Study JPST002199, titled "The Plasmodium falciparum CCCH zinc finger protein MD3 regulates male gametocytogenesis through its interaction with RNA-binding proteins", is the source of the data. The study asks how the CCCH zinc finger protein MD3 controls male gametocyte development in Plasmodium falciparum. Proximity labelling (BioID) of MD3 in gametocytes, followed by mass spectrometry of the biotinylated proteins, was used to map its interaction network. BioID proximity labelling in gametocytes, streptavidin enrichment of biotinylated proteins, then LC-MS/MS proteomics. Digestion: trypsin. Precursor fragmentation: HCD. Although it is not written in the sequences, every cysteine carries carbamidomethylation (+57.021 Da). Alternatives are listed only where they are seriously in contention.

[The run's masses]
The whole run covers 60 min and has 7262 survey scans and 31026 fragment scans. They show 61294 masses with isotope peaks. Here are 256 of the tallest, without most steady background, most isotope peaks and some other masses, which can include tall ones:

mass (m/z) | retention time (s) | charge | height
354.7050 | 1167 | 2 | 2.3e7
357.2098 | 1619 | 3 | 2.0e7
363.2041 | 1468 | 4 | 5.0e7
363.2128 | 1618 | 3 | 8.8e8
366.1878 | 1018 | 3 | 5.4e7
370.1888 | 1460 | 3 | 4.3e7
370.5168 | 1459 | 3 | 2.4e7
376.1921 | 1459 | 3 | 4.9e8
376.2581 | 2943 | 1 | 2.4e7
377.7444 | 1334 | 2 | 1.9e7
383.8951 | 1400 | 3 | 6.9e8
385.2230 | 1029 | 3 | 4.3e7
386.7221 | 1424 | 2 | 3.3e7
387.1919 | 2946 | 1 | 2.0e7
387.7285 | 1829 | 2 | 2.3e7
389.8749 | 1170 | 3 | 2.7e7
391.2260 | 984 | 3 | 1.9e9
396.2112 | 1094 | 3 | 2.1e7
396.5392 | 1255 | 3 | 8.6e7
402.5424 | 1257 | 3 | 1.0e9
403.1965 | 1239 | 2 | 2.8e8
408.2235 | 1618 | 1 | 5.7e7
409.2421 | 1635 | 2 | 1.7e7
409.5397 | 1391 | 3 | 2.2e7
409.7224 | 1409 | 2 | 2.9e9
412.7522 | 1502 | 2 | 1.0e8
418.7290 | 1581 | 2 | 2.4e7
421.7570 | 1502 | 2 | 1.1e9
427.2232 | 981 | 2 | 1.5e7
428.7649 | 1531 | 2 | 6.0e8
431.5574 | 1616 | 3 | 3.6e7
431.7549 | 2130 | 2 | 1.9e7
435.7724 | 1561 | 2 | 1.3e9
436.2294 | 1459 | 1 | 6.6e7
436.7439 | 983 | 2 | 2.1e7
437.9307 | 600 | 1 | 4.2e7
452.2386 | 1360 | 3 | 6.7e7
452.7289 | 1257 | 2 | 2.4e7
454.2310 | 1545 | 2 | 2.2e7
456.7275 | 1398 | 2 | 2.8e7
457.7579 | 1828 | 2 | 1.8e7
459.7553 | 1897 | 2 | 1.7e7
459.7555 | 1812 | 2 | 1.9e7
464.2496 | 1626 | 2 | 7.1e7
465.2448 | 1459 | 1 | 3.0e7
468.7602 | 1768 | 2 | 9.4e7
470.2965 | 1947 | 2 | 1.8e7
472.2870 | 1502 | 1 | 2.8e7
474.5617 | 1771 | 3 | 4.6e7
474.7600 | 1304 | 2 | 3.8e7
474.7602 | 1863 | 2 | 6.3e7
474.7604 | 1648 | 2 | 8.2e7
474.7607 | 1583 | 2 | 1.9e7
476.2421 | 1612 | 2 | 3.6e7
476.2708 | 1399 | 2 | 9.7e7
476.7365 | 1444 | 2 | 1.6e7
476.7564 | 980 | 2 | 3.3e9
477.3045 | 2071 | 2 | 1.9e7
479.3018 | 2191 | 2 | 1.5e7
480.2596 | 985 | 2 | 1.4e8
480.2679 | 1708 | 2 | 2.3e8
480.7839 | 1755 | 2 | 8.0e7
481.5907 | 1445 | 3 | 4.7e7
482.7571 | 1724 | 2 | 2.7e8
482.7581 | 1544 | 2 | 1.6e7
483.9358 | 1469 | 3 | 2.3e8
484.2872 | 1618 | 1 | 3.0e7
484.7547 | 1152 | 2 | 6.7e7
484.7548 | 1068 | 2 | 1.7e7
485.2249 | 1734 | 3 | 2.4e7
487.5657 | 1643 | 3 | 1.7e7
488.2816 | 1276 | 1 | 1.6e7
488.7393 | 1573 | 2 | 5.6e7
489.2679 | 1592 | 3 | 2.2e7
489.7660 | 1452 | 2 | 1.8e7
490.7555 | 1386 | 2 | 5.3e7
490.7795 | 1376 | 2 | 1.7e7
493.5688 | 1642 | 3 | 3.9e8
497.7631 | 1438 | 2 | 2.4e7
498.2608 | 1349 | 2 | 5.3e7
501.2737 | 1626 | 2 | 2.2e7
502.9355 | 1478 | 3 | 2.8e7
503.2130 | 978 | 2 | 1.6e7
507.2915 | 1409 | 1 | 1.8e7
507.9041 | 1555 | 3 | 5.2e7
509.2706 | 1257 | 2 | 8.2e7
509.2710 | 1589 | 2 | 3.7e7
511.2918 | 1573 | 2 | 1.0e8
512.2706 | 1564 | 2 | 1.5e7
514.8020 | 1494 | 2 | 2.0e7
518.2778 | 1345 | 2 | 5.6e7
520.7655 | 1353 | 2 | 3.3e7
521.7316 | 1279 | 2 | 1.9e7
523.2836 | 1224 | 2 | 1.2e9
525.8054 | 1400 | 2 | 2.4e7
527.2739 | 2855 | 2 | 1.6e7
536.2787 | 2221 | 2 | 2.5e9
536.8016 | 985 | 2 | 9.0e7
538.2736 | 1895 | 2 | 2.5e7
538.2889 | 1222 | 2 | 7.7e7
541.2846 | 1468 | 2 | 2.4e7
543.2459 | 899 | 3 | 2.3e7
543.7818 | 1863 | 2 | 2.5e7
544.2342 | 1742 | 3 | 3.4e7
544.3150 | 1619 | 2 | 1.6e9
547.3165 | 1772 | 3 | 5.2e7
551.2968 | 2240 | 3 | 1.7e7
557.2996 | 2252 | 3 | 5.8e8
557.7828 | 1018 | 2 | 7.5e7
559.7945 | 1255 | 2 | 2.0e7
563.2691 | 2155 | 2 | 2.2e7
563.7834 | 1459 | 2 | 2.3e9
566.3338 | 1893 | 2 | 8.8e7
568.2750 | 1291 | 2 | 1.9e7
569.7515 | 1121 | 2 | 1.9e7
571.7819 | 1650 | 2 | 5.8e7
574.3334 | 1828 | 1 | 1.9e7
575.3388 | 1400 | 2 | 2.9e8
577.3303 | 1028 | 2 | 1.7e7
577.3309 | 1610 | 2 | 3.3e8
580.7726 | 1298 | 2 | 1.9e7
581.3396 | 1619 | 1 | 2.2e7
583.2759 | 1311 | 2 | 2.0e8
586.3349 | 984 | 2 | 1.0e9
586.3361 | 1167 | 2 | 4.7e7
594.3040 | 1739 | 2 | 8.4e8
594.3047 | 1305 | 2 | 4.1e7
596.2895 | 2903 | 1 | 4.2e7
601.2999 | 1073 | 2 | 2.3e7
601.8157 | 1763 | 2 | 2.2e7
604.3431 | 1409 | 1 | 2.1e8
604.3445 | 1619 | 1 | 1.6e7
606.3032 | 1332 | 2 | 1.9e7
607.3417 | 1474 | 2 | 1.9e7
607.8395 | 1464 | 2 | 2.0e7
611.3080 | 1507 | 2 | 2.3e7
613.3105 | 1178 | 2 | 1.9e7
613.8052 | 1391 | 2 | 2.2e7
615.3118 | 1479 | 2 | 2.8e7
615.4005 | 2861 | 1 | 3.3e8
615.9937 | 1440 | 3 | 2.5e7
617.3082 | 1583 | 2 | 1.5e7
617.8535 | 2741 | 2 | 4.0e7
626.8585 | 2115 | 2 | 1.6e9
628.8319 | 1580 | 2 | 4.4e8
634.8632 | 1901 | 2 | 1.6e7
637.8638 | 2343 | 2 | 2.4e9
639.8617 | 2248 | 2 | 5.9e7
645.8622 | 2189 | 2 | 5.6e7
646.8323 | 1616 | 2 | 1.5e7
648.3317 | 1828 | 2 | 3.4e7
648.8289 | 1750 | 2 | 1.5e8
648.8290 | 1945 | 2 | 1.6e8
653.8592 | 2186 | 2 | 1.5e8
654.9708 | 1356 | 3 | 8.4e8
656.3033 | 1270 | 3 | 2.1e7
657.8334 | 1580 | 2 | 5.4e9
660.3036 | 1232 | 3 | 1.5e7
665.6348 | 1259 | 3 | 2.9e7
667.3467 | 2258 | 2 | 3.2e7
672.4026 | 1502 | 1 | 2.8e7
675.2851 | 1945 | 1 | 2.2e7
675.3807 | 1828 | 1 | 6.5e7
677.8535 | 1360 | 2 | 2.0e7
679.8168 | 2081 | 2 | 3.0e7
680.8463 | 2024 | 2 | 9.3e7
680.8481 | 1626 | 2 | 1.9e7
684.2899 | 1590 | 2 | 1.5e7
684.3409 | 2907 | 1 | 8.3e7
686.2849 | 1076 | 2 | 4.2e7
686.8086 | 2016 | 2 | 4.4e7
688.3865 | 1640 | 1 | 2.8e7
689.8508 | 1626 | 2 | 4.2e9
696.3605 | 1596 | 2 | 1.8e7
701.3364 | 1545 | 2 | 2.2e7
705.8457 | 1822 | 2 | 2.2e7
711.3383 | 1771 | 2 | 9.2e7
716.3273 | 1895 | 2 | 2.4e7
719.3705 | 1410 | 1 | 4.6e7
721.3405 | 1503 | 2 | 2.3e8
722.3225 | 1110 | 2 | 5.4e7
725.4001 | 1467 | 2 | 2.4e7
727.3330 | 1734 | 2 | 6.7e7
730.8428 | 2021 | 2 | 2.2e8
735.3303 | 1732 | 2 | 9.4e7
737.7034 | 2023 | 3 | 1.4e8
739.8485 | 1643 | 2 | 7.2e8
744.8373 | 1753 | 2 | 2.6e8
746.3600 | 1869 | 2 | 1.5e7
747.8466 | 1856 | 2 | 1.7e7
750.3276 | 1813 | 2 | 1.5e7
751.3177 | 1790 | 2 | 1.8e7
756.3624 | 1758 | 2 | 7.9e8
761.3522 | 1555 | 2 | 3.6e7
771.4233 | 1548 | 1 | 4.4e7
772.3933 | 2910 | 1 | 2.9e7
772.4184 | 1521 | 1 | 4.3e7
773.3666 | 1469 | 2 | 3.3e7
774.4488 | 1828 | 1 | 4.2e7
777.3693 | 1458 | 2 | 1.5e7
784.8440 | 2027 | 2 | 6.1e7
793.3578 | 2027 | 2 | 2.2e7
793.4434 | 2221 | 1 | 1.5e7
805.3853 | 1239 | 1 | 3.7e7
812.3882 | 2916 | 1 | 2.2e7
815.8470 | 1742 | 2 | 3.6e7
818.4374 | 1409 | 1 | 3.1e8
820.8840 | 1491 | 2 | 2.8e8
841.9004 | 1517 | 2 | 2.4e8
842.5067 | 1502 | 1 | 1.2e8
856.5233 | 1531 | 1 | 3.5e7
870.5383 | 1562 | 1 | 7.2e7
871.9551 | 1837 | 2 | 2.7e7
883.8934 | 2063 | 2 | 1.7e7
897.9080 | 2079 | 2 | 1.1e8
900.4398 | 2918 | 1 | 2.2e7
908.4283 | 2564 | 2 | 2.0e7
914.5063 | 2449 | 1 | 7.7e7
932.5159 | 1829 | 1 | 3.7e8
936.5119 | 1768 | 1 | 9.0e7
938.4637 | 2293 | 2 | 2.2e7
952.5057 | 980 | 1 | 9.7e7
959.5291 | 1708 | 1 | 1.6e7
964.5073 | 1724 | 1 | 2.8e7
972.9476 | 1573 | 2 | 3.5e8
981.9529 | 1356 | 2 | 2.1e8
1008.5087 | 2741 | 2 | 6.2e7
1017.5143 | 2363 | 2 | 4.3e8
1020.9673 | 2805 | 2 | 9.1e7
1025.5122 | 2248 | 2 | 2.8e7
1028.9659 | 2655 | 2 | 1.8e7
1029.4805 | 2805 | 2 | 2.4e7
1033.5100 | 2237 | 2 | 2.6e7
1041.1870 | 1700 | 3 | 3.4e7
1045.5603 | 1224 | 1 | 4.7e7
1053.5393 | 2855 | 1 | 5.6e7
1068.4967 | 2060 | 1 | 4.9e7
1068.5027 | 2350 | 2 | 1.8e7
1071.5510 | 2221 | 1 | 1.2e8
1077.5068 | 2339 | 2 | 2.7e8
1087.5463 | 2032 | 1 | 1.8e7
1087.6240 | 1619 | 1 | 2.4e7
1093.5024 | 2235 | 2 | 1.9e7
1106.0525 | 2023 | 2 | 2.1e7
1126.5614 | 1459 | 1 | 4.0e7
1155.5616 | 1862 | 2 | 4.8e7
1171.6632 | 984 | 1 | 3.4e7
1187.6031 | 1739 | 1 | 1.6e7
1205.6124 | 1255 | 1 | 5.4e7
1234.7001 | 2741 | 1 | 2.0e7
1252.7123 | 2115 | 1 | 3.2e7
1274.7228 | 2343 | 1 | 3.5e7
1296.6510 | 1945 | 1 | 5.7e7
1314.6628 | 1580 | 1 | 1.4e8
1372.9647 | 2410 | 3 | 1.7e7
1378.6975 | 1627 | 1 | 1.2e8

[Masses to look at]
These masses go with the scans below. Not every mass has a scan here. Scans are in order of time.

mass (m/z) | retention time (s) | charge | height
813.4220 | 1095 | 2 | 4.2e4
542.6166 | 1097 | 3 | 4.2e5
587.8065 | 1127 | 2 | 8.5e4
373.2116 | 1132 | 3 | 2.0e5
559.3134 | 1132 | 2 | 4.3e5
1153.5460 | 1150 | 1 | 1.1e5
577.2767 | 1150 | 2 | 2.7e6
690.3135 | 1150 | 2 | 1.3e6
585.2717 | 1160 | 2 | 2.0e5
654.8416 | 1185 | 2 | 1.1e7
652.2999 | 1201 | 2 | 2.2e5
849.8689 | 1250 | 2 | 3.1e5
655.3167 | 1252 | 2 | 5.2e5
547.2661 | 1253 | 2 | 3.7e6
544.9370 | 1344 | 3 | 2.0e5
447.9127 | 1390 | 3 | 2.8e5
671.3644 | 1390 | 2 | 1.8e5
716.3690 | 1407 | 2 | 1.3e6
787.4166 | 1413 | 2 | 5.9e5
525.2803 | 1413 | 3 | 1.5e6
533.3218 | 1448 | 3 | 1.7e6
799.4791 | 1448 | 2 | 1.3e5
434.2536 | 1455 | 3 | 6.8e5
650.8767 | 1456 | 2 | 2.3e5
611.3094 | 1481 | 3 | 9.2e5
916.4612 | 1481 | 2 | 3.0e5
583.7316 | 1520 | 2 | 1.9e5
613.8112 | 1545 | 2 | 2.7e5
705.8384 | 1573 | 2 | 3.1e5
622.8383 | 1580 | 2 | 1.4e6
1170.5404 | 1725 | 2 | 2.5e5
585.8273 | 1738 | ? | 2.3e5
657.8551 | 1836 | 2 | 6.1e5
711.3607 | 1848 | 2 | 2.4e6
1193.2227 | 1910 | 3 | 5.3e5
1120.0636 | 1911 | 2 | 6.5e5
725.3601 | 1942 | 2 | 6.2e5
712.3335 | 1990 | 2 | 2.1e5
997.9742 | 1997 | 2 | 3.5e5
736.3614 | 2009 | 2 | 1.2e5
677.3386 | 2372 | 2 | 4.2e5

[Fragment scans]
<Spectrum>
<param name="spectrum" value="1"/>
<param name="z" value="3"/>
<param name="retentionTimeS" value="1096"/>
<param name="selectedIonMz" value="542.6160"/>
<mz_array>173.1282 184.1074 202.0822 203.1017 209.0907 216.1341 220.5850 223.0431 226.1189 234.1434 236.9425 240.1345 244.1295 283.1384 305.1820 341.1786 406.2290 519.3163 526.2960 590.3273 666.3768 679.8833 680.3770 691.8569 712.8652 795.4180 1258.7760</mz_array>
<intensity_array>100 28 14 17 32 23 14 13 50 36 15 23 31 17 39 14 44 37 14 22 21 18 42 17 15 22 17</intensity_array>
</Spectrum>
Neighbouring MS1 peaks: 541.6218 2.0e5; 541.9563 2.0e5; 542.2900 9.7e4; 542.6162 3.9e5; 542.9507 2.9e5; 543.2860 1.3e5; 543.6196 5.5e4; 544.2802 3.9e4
What each peak is: 203.1017 -> internal TT, 216.1341 -> a2, 226.1189 -> b2-H2O, 234.1434 -> y2, 244.1295 -> b2, 305.1820 -> y3, 406.2290 -> y4, 519.3163 -> y5, 526.2960 -> y9^2, 666.3768 -> y6, 691.8569 -> y12^2, 795.4180 -> y7
Assignment: DKTTEKQEFITASK
Reliability: confident

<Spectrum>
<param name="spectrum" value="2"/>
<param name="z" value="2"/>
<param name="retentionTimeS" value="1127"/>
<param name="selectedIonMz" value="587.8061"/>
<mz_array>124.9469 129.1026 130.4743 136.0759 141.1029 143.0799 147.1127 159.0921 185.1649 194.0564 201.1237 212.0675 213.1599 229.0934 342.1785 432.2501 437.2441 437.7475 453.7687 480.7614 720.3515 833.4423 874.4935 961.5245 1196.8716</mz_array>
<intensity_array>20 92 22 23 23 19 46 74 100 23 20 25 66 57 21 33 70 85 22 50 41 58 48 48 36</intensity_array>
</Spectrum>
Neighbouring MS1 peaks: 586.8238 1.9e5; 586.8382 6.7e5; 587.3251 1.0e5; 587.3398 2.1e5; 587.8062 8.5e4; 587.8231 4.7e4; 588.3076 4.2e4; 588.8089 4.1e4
What each peak is: 129.1026 -> y1-H2O, 147.1127 -> y1, 212.0675 -> b2-NH3, 229.0934 -> b2, 342.1785 -> b3, 432.2501 -> y4, 437.2441 -> b4-H2O, 720.3515 -> y7, 833.4423 -> y8
Assignment: NNIISSNPSTK
Reliability: confident

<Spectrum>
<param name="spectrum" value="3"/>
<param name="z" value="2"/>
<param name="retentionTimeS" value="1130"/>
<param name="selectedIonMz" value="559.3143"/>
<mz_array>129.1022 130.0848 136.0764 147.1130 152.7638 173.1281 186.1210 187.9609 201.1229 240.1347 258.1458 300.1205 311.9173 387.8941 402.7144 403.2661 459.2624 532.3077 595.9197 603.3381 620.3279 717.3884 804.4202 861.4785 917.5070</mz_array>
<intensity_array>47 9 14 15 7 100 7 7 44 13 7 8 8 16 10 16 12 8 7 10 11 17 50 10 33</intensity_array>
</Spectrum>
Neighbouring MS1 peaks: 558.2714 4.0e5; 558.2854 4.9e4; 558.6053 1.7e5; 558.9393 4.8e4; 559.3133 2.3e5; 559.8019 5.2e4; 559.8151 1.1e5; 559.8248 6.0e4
What each peak is: 129.1022 -> y1-H2O, 130.0848 -> y1-NH3, 147.1130 -> y1, 173.1281 -> a2, 201.1229 -> b2, 258.1458 -> y2-NH3, 402.7144 -> y7^2, 403.2661 -> y3, 532.3077 -> y4, 717.3884 -> y6, 804.4202 -> y7, 917.5070 -> y8
Assignment: SLLSNAEKQK
Reliability: confident

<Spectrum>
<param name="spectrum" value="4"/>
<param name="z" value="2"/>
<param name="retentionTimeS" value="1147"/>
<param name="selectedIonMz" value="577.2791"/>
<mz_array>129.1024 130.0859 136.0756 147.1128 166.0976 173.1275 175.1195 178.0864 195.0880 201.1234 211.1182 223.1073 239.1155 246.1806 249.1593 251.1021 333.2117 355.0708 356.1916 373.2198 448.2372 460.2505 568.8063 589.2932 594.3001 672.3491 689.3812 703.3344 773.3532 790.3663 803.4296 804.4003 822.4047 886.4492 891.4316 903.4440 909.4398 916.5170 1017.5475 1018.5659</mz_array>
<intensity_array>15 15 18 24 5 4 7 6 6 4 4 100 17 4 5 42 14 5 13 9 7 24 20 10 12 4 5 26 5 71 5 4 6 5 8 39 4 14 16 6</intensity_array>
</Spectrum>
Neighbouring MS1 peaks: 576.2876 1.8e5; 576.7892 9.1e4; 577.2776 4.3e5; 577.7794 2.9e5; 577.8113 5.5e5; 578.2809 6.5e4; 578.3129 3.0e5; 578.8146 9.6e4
What each peak is: 136.0756 -> imm(Y), 173.1275 -> internal LS-CO, 175.1195 -> y1, 201.1234 -> internal LS, 223.1073 -> a2, 251.1021 -> b2, 356.1916 -> y3-NH3, 373.2198 -> y3, 460.2505 -> y4, 589.2932 -> y5, 703.3344 -> y6, 790.3663 -> y7, 903.4440 -> y8
Assignment: SYLSNESPTR
Reliability: confident

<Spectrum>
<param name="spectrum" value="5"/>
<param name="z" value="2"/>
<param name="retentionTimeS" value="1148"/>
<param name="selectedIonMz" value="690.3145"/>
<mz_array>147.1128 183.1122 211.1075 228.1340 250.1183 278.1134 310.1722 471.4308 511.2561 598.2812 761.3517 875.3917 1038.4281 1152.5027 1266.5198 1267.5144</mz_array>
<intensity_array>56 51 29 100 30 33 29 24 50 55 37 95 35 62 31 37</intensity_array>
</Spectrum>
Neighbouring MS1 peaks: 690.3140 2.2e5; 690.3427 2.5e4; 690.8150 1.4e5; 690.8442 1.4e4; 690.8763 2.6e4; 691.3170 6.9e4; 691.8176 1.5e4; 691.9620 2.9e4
What each peak is: 147.1128 -> y1, 211.1075 -> b2-NH3, 228.1340 -> b2, 250.1183 -> internal NY-CO, 278.1134 -> internal NY, 310.1722 -> y2, 511.2561 -> y4, 598.2812 -> y5, 761.3517 -> y6, 875.3917 -> y7, 1152.5027 -> y9, 1266.5198 -> y10, 1267.5144 -> y10+i
Assignment: INNYNYSSNYK
Reliability: confident

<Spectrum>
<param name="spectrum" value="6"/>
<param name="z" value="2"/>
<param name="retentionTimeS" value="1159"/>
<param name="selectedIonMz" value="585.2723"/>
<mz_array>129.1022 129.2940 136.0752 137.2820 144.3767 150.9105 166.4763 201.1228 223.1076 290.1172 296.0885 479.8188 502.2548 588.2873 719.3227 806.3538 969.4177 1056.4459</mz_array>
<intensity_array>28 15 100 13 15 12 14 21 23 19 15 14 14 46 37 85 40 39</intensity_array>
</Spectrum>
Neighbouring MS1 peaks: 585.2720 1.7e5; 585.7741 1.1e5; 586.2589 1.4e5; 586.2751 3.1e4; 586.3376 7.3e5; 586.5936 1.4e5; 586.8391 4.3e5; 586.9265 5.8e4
What each peak is: 136.0752 -> imm(Y), 201.1228 -> b2, 588.2873 -> y5, 719.3227 -> y6, 806.3538 -> y7, 969.4177 -> y8, 1056.4459 -> y9
Assignment: ISYSMGNNQR
Reliability: confident

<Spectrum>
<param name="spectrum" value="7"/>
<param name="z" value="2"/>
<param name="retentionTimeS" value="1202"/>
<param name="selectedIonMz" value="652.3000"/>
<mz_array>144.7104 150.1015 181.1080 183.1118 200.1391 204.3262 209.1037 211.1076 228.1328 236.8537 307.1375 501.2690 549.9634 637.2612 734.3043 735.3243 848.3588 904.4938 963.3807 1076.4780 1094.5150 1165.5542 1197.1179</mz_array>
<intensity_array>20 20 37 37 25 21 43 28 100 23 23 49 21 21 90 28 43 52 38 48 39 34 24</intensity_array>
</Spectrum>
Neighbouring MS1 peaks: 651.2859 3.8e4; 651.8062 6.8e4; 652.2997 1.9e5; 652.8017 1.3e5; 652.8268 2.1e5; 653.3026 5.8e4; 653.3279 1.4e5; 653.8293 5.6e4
What each peak is: 200.1391 -> a2, 211.1076 -> b2-NH3, 228.1328 -> b2, 307.1375 -> y2, 637.2612 -> y5, 734.3043 -> y6, 848.3588 -> y7, 963.3807 -> y8, 1076.4780 -> y9
Assignment: INIDNPNDTCK
Reliability: confident

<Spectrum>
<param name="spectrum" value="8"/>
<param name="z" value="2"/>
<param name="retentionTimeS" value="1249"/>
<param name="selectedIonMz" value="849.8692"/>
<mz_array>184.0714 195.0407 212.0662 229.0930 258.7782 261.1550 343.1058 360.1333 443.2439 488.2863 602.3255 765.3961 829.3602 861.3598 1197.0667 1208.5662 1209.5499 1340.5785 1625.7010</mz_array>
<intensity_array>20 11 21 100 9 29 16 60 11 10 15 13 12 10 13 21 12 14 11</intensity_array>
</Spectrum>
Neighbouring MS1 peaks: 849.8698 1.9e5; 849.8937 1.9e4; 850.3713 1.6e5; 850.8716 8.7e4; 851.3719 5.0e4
What each peak is: 212.0662 -> b2-NH3, 229.0930 -> b2, 261.1550 -> y2, 343.1058 -> b3-NH3, 360.1333 -> b3, 488.2863 -> y4, 602.3255 -> y5, 765.3961 -> y6, 1208.5662 -> y10
Assignment: NNMMNNNTYNNINK
Reliability: confident

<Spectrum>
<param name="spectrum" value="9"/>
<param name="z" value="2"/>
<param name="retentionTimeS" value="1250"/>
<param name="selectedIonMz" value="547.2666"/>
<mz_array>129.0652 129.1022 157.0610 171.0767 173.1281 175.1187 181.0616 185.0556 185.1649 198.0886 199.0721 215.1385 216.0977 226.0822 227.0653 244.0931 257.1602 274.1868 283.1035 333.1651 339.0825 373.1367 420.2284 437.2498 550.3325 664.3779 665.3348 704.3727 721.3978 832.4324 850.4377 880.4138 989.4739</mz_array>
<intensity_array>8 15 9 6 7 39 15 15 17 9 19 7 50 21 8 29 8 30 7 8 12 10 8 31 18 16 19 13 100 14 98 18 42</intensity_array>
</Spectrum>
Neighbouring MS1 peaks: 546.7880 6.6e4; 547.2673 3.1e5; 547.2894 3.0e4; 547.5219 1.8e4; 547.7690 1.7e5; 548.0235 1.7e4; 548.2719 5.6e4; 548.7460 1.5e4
What each peak is: 175.1187 -> y1, 216.0977 -> a2, 226.0822 -> b2-H2O, 227.0653 -> b2-NH3, 244.0931 -> b2, 257.1602 -> y2-NH3, 274.1868 -> y2, 373.1367 -> b3, 420.2284 -> y3-NH3, 437.2498 -> y3, 550.3325 -> y4, 664.3779 -> y5, 704.3727 -> y6-NH3, 721.3978 -> y6, 832.4324 -> y7-H2O, 850.4377 -> y7
Assignment: NEEGNLYVR
Reliability: confident

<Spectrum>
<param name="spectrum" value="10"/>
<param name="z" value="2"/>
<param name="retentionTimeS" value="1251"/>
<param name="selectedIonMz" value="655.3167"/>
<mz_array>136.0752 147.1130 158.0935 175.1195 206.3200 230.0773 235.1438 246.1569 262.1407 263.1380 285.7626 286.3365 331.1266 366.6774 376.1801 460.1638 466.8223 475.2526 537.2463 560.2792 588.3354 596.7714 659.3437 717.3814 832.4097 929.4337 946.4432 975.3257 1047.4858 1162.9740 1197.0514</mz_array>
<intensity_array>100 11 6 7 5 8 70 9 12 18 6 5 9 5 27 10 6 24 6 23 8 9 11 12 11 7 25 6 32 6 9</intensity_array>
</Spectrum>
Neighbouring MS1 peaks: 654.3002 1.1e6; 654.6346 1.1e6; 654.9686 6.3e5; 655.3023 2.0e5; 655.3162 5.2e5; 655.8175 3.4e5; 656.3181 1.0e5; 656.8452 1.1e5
What each peak is: 136.0752 -> imm(Y), 147.1130 -> y1, 230.0773 -> internal ND, 235.1438 -> a2, 262.1407 -> y2, 263.1380 -> b2, 331.1266 -> internal TND, 376.1801 -> y3, 475.2526 -> y4, 588.3354 -> y5, 596.7714 -> y10-H2O^2, 717.3814 -> y6, 832.4097 -> y7, 929.4337 -> y8-NH3, 946.4432 -> y8, 1047.4858 -> y9
Assignment: VYTNDEIVNDK
Reliability: confident

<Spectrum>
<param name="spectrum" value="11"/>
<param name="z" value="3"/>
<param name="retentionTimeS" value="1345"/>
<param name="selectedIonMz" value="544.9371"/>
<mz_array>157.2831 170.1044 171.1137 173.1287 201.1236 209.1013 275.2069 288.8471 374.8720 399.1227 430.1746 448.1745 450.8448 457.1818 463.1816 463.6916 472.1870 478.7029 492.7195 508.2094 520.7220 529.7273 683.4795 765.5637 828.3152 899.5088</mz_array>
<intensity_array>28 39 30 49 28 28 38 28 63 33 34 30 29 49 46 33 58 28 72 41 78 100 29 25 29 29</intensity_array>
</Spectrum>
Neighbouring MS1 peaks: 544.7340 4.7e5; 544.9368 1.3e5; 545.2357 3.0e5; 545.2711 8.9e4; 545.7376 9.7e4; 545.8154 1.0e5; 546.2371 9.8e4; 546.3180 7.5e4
What each peak is: no assignments
Assignment: unknown

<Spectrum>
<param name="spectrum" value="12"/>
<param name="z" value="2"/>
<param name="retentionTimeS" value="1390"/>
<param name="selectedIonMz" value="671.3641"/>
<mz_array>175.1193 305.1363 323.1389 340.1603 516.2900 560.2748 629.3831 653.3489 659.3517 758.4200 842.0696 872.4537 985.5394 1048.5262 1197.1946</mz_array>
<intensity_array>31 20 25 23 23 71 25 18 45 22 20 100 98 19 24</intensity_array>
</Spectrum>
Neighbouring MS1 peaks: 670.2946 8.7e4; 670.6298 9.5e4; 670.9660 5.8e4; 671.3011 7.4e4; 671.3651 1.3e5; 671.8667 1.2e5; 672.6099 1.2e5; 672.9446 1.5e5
What each peak is: 175.1193 -> y1, 340.1603 -> b3-NH3, 516.2900 -> y4, 629.3831 -> y5, 758.4200 -> y6, 872.4537 -> y7, 985.5394 -> y8
Assignment: NNKLNELNNLR
Reliability: confident

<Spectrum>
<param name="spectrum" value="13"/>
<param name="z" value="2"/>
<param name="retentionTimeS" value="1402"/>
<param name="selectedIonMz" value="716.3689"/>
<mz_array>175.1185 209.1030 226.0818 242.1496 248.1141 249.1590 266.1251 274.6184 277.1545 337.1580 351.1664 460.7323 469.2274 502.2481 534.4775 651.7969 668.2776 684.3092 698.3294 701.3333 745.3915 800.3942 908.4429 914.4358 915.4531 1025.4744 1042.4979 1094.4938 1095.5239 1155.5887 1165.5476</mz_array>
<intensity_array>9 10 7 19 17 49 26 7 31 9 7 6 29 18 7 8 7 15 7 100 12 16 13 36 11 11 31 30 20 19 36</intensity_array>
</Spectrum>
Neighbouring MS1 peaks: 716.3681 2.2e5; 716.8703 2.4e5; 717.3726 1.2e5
What each peak is: 175.1185 -> y1, 242.1496 -> internal IQ, 249.1590 -> a2, 277.1545 -> b2, 351.1664 -> y6^2, 684.3092 -> y6-NH3, 701.3333 -> y6, 800.3942 -> y7, 914.4358 -> y8, 1025.4744 -> y9-NH3, 1042.4979 -> y9, 1155.5887 -> y10
Assignment: YIIQNVPNNNSR
Reliability: confident

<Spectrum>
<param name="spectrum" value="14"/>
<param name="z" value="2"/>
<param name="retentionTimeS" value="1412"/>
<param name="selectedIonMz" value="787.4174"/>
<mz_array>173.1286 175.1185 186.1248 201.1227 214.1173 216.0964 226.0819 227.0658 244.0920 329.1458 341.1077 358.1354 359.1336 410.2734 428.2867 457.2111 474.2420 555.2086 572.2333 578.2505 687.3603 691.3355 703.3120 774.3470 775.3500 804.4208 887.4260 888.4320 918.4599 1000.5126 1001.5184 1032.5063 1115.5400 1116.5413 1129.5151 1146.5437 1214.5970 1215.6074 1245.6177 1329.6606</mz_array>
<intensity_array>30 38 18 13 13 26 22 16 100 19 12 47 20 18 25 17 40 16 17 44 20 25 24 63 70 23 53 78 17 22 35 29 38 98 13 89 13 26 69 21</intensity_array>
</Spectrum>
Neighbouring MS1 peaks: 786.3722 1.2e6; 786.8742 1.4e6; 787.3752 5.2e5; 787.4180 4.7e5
What each peak is: 173.1286 -> a2, 175.1185 -> y1, 201.1227 -> b2, 410.2734 -> b4-H2O, 428.2867 -> b4, 578.2505 -> y5, 687.3603 -> y12^2, 691.3355 -> y6, 804.4208 -> y7, 918.4599 -> y8, 1032.5063 -> y9, 1129.5151 -> y10-NH3, 1146.5437 -> y10, 1245.6177 -> y11
Assignment: SLKVNNNLISSNDR
Reliability: confident
Probable co-eluting peptide: NENVDIIANDQGNR (2+), giving 244.0920 -> b2, 358.1354 -> b3, 474.2420 -> y4, 572.2333 -> b5, 703.3120 -> y6, 774.3470 -> y7, 887.4260 -> y8, 1000.5126 -> y9, 1115.5400 -> y10

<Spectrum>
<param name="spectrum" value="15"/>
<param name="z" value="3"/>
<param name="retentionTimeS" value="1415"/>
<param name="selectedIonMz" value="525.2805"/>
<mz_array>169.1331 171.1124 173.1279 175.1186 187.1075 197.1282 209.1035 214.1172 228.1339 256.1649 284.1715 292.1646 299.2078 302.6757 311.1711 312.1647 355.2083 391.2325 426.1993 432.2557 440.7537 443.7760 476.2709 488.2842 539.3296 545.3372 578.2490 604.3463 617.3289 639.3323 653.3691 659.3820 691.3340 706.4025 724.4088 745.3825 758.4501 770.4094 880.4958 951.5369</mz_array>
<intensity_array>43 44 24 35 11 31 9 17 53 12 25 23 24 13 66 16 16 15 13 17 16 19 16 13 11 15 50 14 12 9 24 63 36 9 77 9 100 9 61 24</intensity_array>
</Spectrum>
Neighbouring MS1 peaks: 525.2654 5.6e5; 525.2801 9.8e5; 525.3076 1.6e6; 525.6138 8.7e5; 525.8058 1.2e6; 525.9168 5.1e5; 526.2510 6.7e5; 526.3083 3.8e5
The same neutral mass as scan 14, in a different charge state and at about the same time. Recurring here: scan 14's y1, y5 and y6.
What each peak is: 173.1279 -> a2, 175.1186 -> y1, 578.2490 -> y5, 691.3340 -> y6, 770.4094 -> b7
Assignment: SLKVNNNLISSNDR
Reliability: probable
Probable co-eluting peptide: YKVNLSVAR (2+), giving 292.1646 -> b2, 391.2325 -> b3, 432.2557 -> y4, 545.3372 -> y5, 659.3820 -> y6, 758.4501 -> y7

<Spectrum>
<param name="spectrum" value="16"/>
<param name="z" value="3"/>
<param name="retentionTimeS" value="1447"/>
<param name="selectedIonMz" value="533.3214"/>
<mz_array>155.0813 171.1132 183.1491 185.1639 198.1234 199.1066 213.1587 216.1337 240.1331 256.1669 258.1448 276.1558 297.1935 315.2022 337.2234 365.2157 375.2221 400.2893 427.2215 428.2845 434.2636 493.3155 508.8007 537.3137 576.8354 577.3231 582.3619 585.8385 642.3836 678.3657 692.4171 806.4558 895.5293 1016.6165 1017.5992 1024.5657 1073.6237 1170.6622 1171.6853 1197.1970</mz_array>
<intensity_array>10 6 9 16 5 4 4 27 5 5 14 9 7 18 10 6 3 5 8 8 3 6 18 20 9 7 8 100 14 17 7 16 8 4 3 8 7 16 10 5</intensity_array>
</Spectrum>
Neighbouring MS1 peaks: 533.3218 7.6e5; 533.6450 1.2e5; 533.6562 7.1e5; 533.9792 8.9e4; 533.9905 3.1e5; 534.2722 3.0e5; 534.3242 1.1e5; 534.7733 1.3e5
What each peak is: 155.0813 -> internal PG, 185.1639 -> internal VI-CO, 198.1234 -> b2-H2O, 199.1066 -> b2-NH3, 213.1587 -> internal VI, 216.1337 -> b2, 258.1448 -> y2-H2O, 276.1558 -> y2, 297.1935 -> b3-H2O, 315.2022 -> b3, 365.2157 -> internal IPGP, 375.2221 -> y3, 400.2893 -> a4, 428.2845 -> b4, 493.3155 -> internal PGPIK, 508.8007 -> y9^2, 537.3137 -> y10^2, 576.8354 -> y11-H2O^2, 577.3231 -> y5, 582.3619 -> b6, 585.8385 -> y11^2, 642.3836 -> y12^2, 678.3657 -> y6, 806.4558 -> y7, 1016.6165 -> y9, 1073.6237 -> y10, 1170.6622 -> y11
Assignment: SKVIPGPIKTTTVEK
Reliability: confident

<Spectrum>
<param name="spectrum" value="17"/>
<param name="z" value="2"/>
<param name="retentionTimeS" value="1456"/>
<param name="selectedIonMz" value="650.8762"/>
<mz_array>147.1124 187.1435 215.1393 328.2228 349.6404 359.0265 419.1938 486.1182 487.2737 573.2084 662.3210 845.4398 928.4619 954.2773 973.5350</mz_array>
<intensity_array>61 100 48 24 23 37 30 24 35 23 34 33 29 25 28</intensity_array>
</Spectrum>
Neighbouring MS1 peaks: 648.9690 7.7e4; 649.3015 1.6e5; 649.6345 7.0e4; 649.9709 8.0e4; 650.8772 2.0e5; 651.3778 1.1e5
What each peak is: 147.1124 -> y1, 187.1435 -> a2, 215.1393 -> b2, 328.2228 -> b3, 487.2737 -> y8^2, 845.4398 -> y7, 928.4619 -> b8, 973.5350 -> y8
Assignment: TIIKNNEDILK
Reliability: confident

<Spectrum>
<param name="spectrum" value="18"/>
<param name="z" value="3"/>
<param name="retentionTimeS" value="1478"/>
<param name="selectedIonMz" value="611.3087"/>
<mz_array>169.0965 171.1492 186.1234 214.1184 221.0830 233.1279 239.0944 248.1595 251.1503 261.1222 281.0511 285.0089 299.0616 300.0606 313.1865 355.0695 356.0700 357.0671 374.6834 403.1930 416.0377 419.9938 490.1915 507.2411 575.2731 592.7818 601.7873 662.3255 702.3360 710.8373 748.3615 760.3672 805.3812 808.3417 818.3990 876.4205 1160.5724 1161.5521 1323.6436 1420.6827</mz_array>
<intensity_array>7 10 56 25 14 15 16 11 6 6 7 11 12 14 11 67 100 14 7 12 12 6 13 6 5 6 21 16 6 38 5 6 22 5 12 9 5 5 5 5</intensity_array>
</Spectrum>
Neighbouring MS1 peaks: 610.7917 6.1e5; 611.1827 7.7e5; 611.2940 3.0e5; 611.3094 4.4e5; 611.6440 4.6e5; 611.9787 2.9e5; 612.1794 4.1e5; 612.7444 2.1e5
What each peak is: 186.1234 -> a2, 214.1184 -> b2, 313.1865 -> b3, 490.1915 -> internal PYND, 662.3255 -> y11^2, 702.3360 -> y12-NH3^2, 710.8373 -> y12^2, 760.3672 -> y13^2, 818.3990 -> y7, 1160.5724 -> y10, 1323.6436 -> y11, 1420.6827 -> y12
Assignment: NVVVPYNDIGNKNEEK
Reliability: probable

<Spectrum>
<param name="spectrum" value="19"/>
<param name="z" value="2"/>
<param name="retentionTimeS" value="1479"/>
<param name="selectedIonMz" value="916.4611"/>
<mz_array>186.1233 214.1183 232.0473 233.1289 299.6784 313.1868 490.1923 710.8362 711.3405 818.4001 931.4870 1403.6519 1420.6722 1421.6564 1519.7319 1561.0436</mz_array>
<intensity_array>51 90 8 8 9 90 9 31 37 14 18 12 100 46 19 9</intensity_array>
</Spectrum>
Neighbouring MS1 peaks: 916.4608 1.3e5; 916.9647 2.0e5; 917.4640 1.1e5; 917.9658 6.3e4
Same neutral mass as scan 18, in a different charge state and at about the same time. Recurring here: scan 18's b2, b3, y7, y12 and y12^2.
What each peak is: 186.1233 -> a2, 214.1183 -> b2, 313.1868 -> b3, 490.1923 -> internal PYND, 710.8362 -> y12^2, 711.3405 -> y12^2+i, 818.4001 -> y7, 931.4870 -> y8, 1403.6519 -> y12-NH3, 1420.6722 -> y12, 1519.7319 -> y13
Assignment: NVVVPYNDIGNKNEEK
Reliability: probable

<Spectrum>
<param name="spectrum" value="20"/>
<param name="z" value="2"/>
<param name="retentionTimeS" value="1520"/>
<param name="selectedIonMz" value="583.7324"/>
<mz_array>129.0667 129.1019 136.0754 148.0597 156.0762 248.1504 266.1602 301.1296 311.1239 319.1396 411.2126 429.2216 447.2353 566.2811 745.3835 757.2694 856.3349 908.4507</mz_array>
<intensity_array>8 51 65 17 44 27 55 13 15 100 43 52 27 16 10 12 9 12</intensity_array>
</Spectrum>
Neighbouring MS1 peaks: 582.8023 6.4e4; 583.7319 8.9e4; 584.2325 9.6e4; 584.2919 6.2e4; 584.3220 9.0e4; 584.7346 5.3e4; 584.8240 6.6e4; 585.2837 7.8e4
What each peak is: 136.0754 -> imm(Y), 148.0597 -> y1, 311.1239 -> y2, 757.2694 -> b6, 856.3349 -> b7
Assignment: SCAHDWVYE
Reliability: likely

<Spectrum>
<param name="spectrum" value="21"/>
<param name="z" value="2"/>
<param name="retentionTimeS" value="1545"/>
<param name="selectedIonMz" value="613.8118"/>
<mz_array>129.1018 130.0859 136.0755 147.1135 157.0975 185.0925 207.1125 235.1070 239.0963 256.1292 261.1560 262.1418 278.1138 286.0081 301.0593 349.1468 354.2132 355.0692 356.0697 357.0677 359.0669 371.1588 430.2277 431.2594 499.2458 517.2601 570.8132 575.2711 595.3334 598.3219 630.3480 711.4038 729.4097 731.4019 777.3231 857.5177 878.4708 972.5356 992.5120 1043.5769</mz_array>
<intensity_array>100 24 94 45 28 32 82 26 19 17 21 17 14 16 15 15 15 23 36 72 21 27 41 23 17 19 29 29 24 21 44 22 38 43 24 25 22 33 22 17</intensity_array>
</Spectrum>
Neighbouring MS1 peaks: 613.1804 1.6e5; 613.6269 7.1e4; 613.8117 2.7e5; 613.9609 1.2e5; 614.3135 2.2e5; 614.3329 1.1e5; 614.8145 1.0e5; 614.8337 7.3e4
What each peak is: 129.1018 -> y1-H2O, 130.0859 -> y1-NH3, 136.0755 -> imm(Y), 147.1135 -> y1, 207.1125 -> a2, 235.1070 -> b2, 261.1560 -> y2, 349.1468 -> b3, 431.2594 -> y4, 731.4019 -> y7, 878.4708 -> y8, 992.5120 -> y9
Assignment: AYNFTAQGLNK
Reliability: confident

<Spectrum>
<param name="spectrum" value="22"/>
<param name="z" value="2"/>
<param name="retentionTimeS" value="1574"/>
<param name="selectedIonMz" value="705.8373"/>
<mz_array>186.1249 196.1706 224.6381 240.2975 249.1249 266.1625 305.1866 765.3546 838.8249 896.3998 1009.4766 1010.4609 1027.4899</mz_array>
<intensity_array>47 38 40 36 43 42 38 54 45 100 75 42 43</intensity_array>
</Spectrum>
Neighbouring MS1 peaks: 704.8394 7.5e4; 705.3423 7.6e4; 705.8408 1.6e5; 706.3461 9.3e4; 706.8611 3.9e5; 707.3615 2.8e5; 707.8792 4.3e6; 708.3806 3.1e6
What each peak is: 305.1866 -> y3, 765.3546 -> y7, 896.3998 -> y8, 1009.4766 -> y9
Assignment: STNVLMTNMNASK
Reliability: probable

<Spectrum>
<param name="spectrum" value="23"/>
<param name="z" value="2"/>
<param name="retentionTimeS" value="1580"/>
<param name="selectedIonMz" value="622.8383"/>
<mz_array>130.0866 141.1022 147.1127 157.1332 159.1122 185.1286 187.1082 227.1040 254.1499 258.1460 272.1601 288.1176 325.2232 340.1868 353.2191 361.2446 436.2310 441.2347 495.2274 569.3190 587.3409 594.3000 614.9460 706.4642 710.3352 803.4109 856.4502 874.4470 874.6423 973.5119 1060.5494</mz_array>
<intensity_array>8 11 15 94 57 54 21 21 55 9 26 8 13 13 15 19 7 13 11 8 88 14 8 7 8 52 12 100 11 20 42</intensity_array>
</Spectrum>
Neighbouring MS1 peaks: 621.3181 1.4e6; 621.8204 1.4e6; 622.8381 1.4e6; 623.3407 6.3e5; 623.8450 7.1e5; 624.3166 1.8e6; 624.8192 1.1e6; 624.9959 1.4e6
What each peak is: 130.0866 -> y1-NH3, 147.1127 -> y1, 157.1332 -> a2, 159.1122 -> internal SV-CO, 185.1286 -> b2, 187.1082 -> internal SV, 227.1040 -> internal EP, 254.1499 -> b3-H2O, 258.1460 -> internal SVA, 272.1601 -> b3, 288.1176 -> internal ASE, 340.1868 -> internal PEL, 353.2191 -> b4-H2O, 361.2446 -> y3, 441.2347 -> internal PELT, 587.3409 -> y5, 803.4109 -> y7, 856.4502 -> y8-H2O, 874.4470 -> y8, 973.5119 -> y9, 1060.5494 -> y10
Assignment: ALSVASEPELTK
Reliability: confident

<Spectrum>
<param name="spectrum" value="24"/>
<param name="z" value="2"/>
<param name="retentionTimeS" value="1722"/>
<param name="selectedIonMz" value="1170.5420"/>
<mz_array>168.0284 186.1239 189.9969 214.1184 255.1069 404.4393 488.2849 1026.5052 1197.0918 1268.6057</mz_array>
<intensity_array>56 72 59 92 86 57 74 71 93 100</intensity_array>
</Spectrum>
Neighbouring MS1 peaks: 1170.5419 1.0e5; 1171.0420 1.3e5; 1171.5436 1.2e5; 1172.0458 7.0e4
What each peak is: 186.1239 -> a2, 214.1184 -> b2, 488.2849 -> y4, 1026.5052 -> y8, 1268.6057 -> y10
Assignment: NVGNTINNNMNQNFNYNNIK
Reliability: possible

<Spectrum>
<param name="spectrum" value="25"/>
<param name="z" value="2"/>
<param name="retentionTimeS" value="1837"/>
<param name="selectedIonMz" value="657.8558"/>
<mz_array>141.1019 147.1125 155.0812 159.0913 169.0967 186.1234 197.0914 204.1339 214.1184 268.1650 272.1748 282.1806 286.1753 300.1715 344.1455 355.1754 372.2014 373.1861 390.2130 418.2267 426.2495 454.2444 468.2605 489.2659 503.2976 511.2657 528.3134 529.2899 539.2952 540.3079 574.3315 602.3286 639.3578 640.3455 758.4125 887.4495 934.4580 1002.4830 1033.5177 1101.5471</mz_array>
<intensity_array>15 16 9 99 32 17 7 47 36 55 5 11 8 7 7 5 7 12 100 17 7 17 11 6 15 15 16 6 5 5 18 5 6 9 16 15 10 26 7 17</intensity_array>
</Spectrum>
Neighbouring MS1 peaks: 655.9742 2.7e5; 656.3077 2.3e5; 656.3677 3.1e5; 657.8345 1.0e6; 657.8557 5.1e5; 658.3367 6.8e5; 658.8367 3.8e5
What each peak is: 141.1019 -> a2, 147.1125 -> y1, 169.0967 -> b2, 282.1806 -> b3, 418.2267 -> y4, 489.2659 -> y5, 934.4580 -> y9
Assignment: PAIVSMNIAPSSK
Reliability: confident

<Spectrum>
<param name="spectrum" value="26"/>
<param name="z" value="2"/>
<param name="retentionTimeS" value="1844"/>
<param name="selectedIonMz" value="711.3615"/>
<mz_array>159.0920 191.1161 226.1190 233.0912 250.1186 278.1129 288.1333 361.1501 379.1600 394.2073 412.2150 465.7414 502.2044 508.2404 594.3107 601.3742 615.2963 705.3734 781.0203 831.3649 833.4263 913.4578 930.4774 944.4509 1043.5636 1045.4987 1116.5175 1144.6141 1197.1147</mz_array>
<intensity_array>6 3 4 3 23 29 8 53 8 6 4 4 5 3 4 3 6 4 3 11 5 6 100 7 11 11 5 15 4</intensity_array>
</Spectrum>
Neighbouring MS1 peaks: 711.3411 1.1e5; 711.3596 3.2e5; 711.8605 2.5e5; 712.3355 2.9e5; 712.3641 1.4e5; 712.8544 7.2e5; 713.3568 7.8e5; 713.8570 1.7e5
What each peak is: 159.0920 -> imm(W), 226.1190 -> internal PQ, 250.1186 -> a2, 278.1129 -> b2, 361.1501 -> b3-H2O, 379.1600 -> b3, 465.7414 -> y8^2, 705.3734 -> y6, 833.4263 -> y7, 913.4578 -> y8-NH3, 930.4774 -> y8, 1043.5636 -> y9, 1144.6141 -> y10
Assignment: NYTIPQTAWATR
Reliability: probable

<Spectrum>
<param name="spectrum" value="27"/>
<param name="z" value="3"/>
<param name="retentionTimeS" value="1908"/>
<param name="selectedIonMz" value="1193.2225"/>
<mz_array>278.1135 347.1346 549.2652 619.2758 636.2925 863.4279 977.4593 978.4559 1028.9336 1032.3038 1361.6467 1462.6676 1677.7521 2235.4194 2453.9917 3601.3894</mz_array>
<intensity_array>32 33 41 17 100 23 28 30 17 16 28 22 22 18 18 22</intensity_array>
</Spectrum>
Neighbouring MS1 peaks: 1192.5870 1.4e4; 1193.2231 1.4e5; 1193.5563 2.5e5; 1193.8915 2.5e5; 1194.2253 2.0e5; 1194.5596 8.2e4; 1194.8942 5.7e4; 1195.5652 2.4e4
What each peak is: 278.1135 -> b2, 347.1346 -> b3-H2O, 549.2652 -> y5, 619.2758 -> y6-NH3, 636.2925 -> y6, 863.4279 -> y8, 977.4593 -> y9, 978.4559 -> y9+i, 1361.6467 -> y13, 1462.6676 -> y14, 1677.7521 -> y16
Assignment: YNSISNLNNAYNAAYNINTTGNNVNNISSNNSK
Reliability: probable

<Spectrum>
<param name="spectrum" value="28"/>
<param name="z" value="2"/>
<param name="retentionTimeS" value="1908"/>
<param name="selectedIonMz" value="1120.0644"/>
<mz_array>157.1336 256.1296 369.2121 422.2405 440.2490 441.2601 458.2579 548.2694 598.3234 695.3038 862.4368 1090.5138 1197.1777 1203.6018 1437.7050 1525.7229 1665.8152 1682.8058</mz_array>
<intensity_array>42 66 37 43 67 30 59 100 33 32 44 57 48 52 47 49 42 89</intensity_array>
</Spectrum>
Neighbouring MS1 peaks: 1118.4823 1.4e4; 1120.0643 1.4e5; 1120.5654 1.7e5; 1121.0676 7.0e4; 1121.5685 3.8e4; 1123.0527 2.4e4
What each peak is: 157.1336 -> a2, 369.2121 -> b4-H2O, 440.2490 -> b5-H2O, 458.2579 -> b5, 548.2694 -> y5, 862.4368 -> y8, 1090.5138 -> y10, 1203.6018 -> y11, 1437.7050 -> y13, 1682.8058 -> y16
Assignment: AITTAVGTSSFINNSNIGTENK
Reliability: probable

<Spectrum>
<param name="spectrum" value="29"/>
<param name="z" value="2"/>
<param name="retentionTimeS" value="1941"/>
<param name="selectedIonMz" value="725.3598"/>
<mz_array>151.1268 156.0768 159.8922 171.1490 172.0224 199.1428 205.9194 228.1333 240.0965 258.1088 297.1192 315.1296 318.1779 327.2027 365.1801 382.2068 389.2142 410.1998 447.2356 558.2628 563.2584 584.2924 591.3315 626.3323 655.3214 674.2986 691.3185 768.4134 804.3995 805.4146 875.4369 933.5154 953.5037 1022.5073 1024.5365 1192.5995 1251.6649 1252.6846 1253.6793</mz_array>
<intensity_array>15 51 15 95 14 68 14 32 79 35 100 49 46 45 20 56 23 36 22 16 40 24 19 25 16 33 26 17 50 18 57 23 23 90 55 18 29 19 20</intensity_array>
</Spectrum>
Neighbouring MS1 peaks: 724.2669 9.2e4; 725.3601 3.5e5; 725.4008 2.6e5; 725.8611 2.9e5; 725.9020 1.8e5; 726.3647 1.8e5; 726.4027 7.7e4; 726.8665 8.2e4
What each peak is: 240.0965 -> b2-H2O, 258.1088 -> b2, 297.1192 -> b3-H2O, 315.1296 -> b3, 318.1779 -> y3, 410.1998 -> b4-H2O, 558.2628 -> b5-NH3, 563.2584 -> y5, 674.2986 -> y6-NH3, 691.3185 -> y6, 804.3995 -> y7, 875.4369 -> y8, 1022.5073 -> y9, 1192.5995 -> y11
Assignment: EQGIFAIQNMNGK
Reliability: confident
Probable co-eluting peptide: VVAGVANALAHKYH (2+), giving 156.0768 -> y1, 199.1428 -> b2, 327.2027 -> b4, 447.2356 -> y3, 584.2924 -> y4, 768.4134 -> y6, 1024.5365 -> y9, 1251.6649 -> y12

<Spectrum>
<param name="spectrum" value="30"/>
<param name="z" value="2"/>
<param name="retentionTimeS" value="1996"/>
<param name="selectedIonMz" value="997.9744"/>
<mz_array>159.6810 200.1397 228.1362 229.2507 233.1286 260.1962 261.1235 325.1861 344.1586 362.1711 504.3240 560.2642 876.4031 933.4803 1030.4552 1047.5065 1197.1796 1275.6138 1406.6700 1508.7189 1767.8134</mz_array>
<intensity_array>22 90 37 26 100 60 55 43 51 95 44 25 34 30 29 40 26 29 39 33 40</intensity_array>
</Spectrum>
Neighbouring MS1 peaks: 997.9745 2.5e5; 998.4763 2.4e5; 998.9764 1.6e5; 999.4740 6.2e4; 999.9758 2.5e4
What each peak is: 200.1397 -> a2, 228.1362 -> b2, 233.1286 -> internal PY-CO, 260.1962 -> y2, 261.1235 -> internal PY, 325.1861 -> b3, 344.1586 -> internal PYT-H2O, 362.1711 -> internal PYT, 504.3240 -> y4, 933.4803 -> y8, 1047.5065 -> y9, 1275.6138 -> y11, 1406.6700 -> y12, 1767.8134 -> y15
Assignment: NLPYTMNNNSNNNMLLK
Reliability: confident

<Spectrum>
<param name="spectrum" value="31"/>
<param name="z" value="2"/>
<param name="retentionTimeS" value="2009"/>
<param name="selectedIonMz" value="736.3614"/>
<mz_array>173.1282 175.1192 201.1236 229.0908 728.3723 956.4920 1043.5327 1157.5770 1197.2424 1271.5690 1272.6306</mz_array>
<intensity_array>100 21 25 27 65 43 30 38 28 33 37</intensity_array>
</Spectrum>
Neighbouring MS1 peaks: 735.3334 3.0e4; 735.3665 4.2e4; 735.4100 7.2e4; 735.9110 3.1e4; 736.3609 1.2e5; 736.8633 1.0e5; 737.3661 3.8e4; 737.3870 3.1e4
What each peak is: 173.1282 -> a2, 175.1192 -> y1, 201.1236 -> b2, 728.3723 -> y5, 956.4920 -> y7, 1043.5327 -> y8, 1157.5770 -> y9
Assignment: SINNSDIYNYLR
Reliability: confident

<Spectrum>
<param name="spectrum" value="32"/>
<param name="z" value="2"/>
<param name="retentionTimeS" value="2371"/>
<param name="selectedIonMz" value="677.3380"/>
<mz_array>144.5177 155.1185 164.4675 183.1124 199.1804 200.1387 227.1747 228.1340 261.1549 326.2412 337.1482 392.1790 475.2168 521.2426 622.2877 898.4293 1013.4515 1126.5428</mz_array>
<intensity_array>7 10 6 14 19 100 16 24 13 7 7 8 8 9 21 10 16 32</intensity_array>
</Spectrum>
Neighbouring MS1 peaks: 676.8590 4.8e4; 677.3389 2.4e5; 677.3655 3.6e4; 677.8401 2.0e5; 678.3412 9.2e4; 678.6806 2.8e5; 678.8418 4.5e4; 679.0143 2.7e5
What each peak is: 199.1804 -> internal IL-CO, 200.1387 -> a2, 227.1747 -> internal IL, 228.1340 -> b2, 261.1549 -> y2, 392.1790 -> internal LDY, 521.2426 -> y4, 622.2877 -> y5, 898.4293 -> y7, 1013.4515 -> y8, 1126.5428 -> y9
Assignment: NILDYITMENK
Reliability: confident

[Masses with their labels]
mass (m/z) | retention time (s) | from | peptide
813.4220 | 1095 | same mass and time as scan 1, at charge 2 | DKTTEKQEFITASK
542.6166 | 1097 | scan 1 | DKTTEKQEFITASK
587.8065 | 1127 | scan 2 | NNIISSNPSTK
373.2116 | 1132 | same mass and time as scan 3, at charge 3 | SLLSNAEKQK
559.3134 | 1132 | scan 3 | SLLSNAEKQK
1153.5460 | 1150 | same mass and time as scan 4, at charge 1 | SYLSNESPTR
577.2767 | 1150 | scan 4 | SYLSNESPTR
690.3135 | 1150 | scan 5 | INNYNYSSNYK
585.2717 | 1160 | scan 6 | ISYSMGNNQR
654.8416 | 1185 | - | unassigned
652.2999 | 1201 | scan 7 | INIDNPNDTCK
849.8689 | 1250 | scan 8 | NNMMNNNTYNNINK
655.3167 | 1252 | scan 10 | VYTNDEIVNDK
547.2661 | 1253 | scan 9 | NEEGNLYVR
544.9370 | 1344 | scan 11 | unassigned
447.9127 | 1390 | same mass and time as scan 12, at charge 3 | NNKLNELNNLR
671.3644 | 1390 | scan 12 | NNKLNELNNLR
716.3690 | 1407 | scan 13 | YIIQNVPNNNSR
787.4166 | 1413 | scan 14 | SLKVNNNLISSNDR
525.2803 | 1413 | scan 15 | SLKVNNNLISSNDR
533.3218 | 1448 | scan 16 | SKVIPGPIKTTTVEK
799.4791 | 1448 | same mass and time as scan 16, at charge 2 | SKVIPGPIKTTTVEK
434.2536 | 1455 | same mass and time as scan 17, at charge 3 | TIIKNNEDILK
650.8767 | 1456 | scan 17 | TIIKNNEDILK
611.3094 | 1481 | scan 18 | NVVVPYNDIGNKNEEK
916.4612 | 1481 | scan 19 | NVVVPYNDIGNKNEEK
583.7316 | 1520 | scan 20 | SCAHDWVYE (uncertain)
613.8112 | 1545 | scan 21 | AYNFTAQGLNK
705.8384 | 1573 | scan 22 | STNVLMTNMNASK
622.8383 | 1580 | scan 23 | ALSVASEPELTK
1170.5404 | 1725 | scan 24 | NVGNTINNNMNQNFNYNNIK (uncertain)
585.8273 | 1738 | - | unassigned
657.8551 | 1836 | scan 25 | PAIVSMNIAPSSK
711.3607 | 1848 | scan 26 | NYTIPQTAWATR
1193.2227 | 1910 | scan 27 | YNSISNLNNAYNAAYNINTTGNNVNNISSNNSK
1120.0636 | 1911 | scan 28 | AITTAVGTSSFINNSNIGTENK
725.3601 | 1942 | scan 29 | EQGIFAIQNMNGK
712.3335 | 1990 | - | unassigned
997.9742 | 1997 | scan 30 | NLPYTMNNNSNNNMLLK
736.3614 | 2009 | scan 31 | SINNSDIYNYLR
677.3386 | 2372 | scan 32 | NILDYITMENK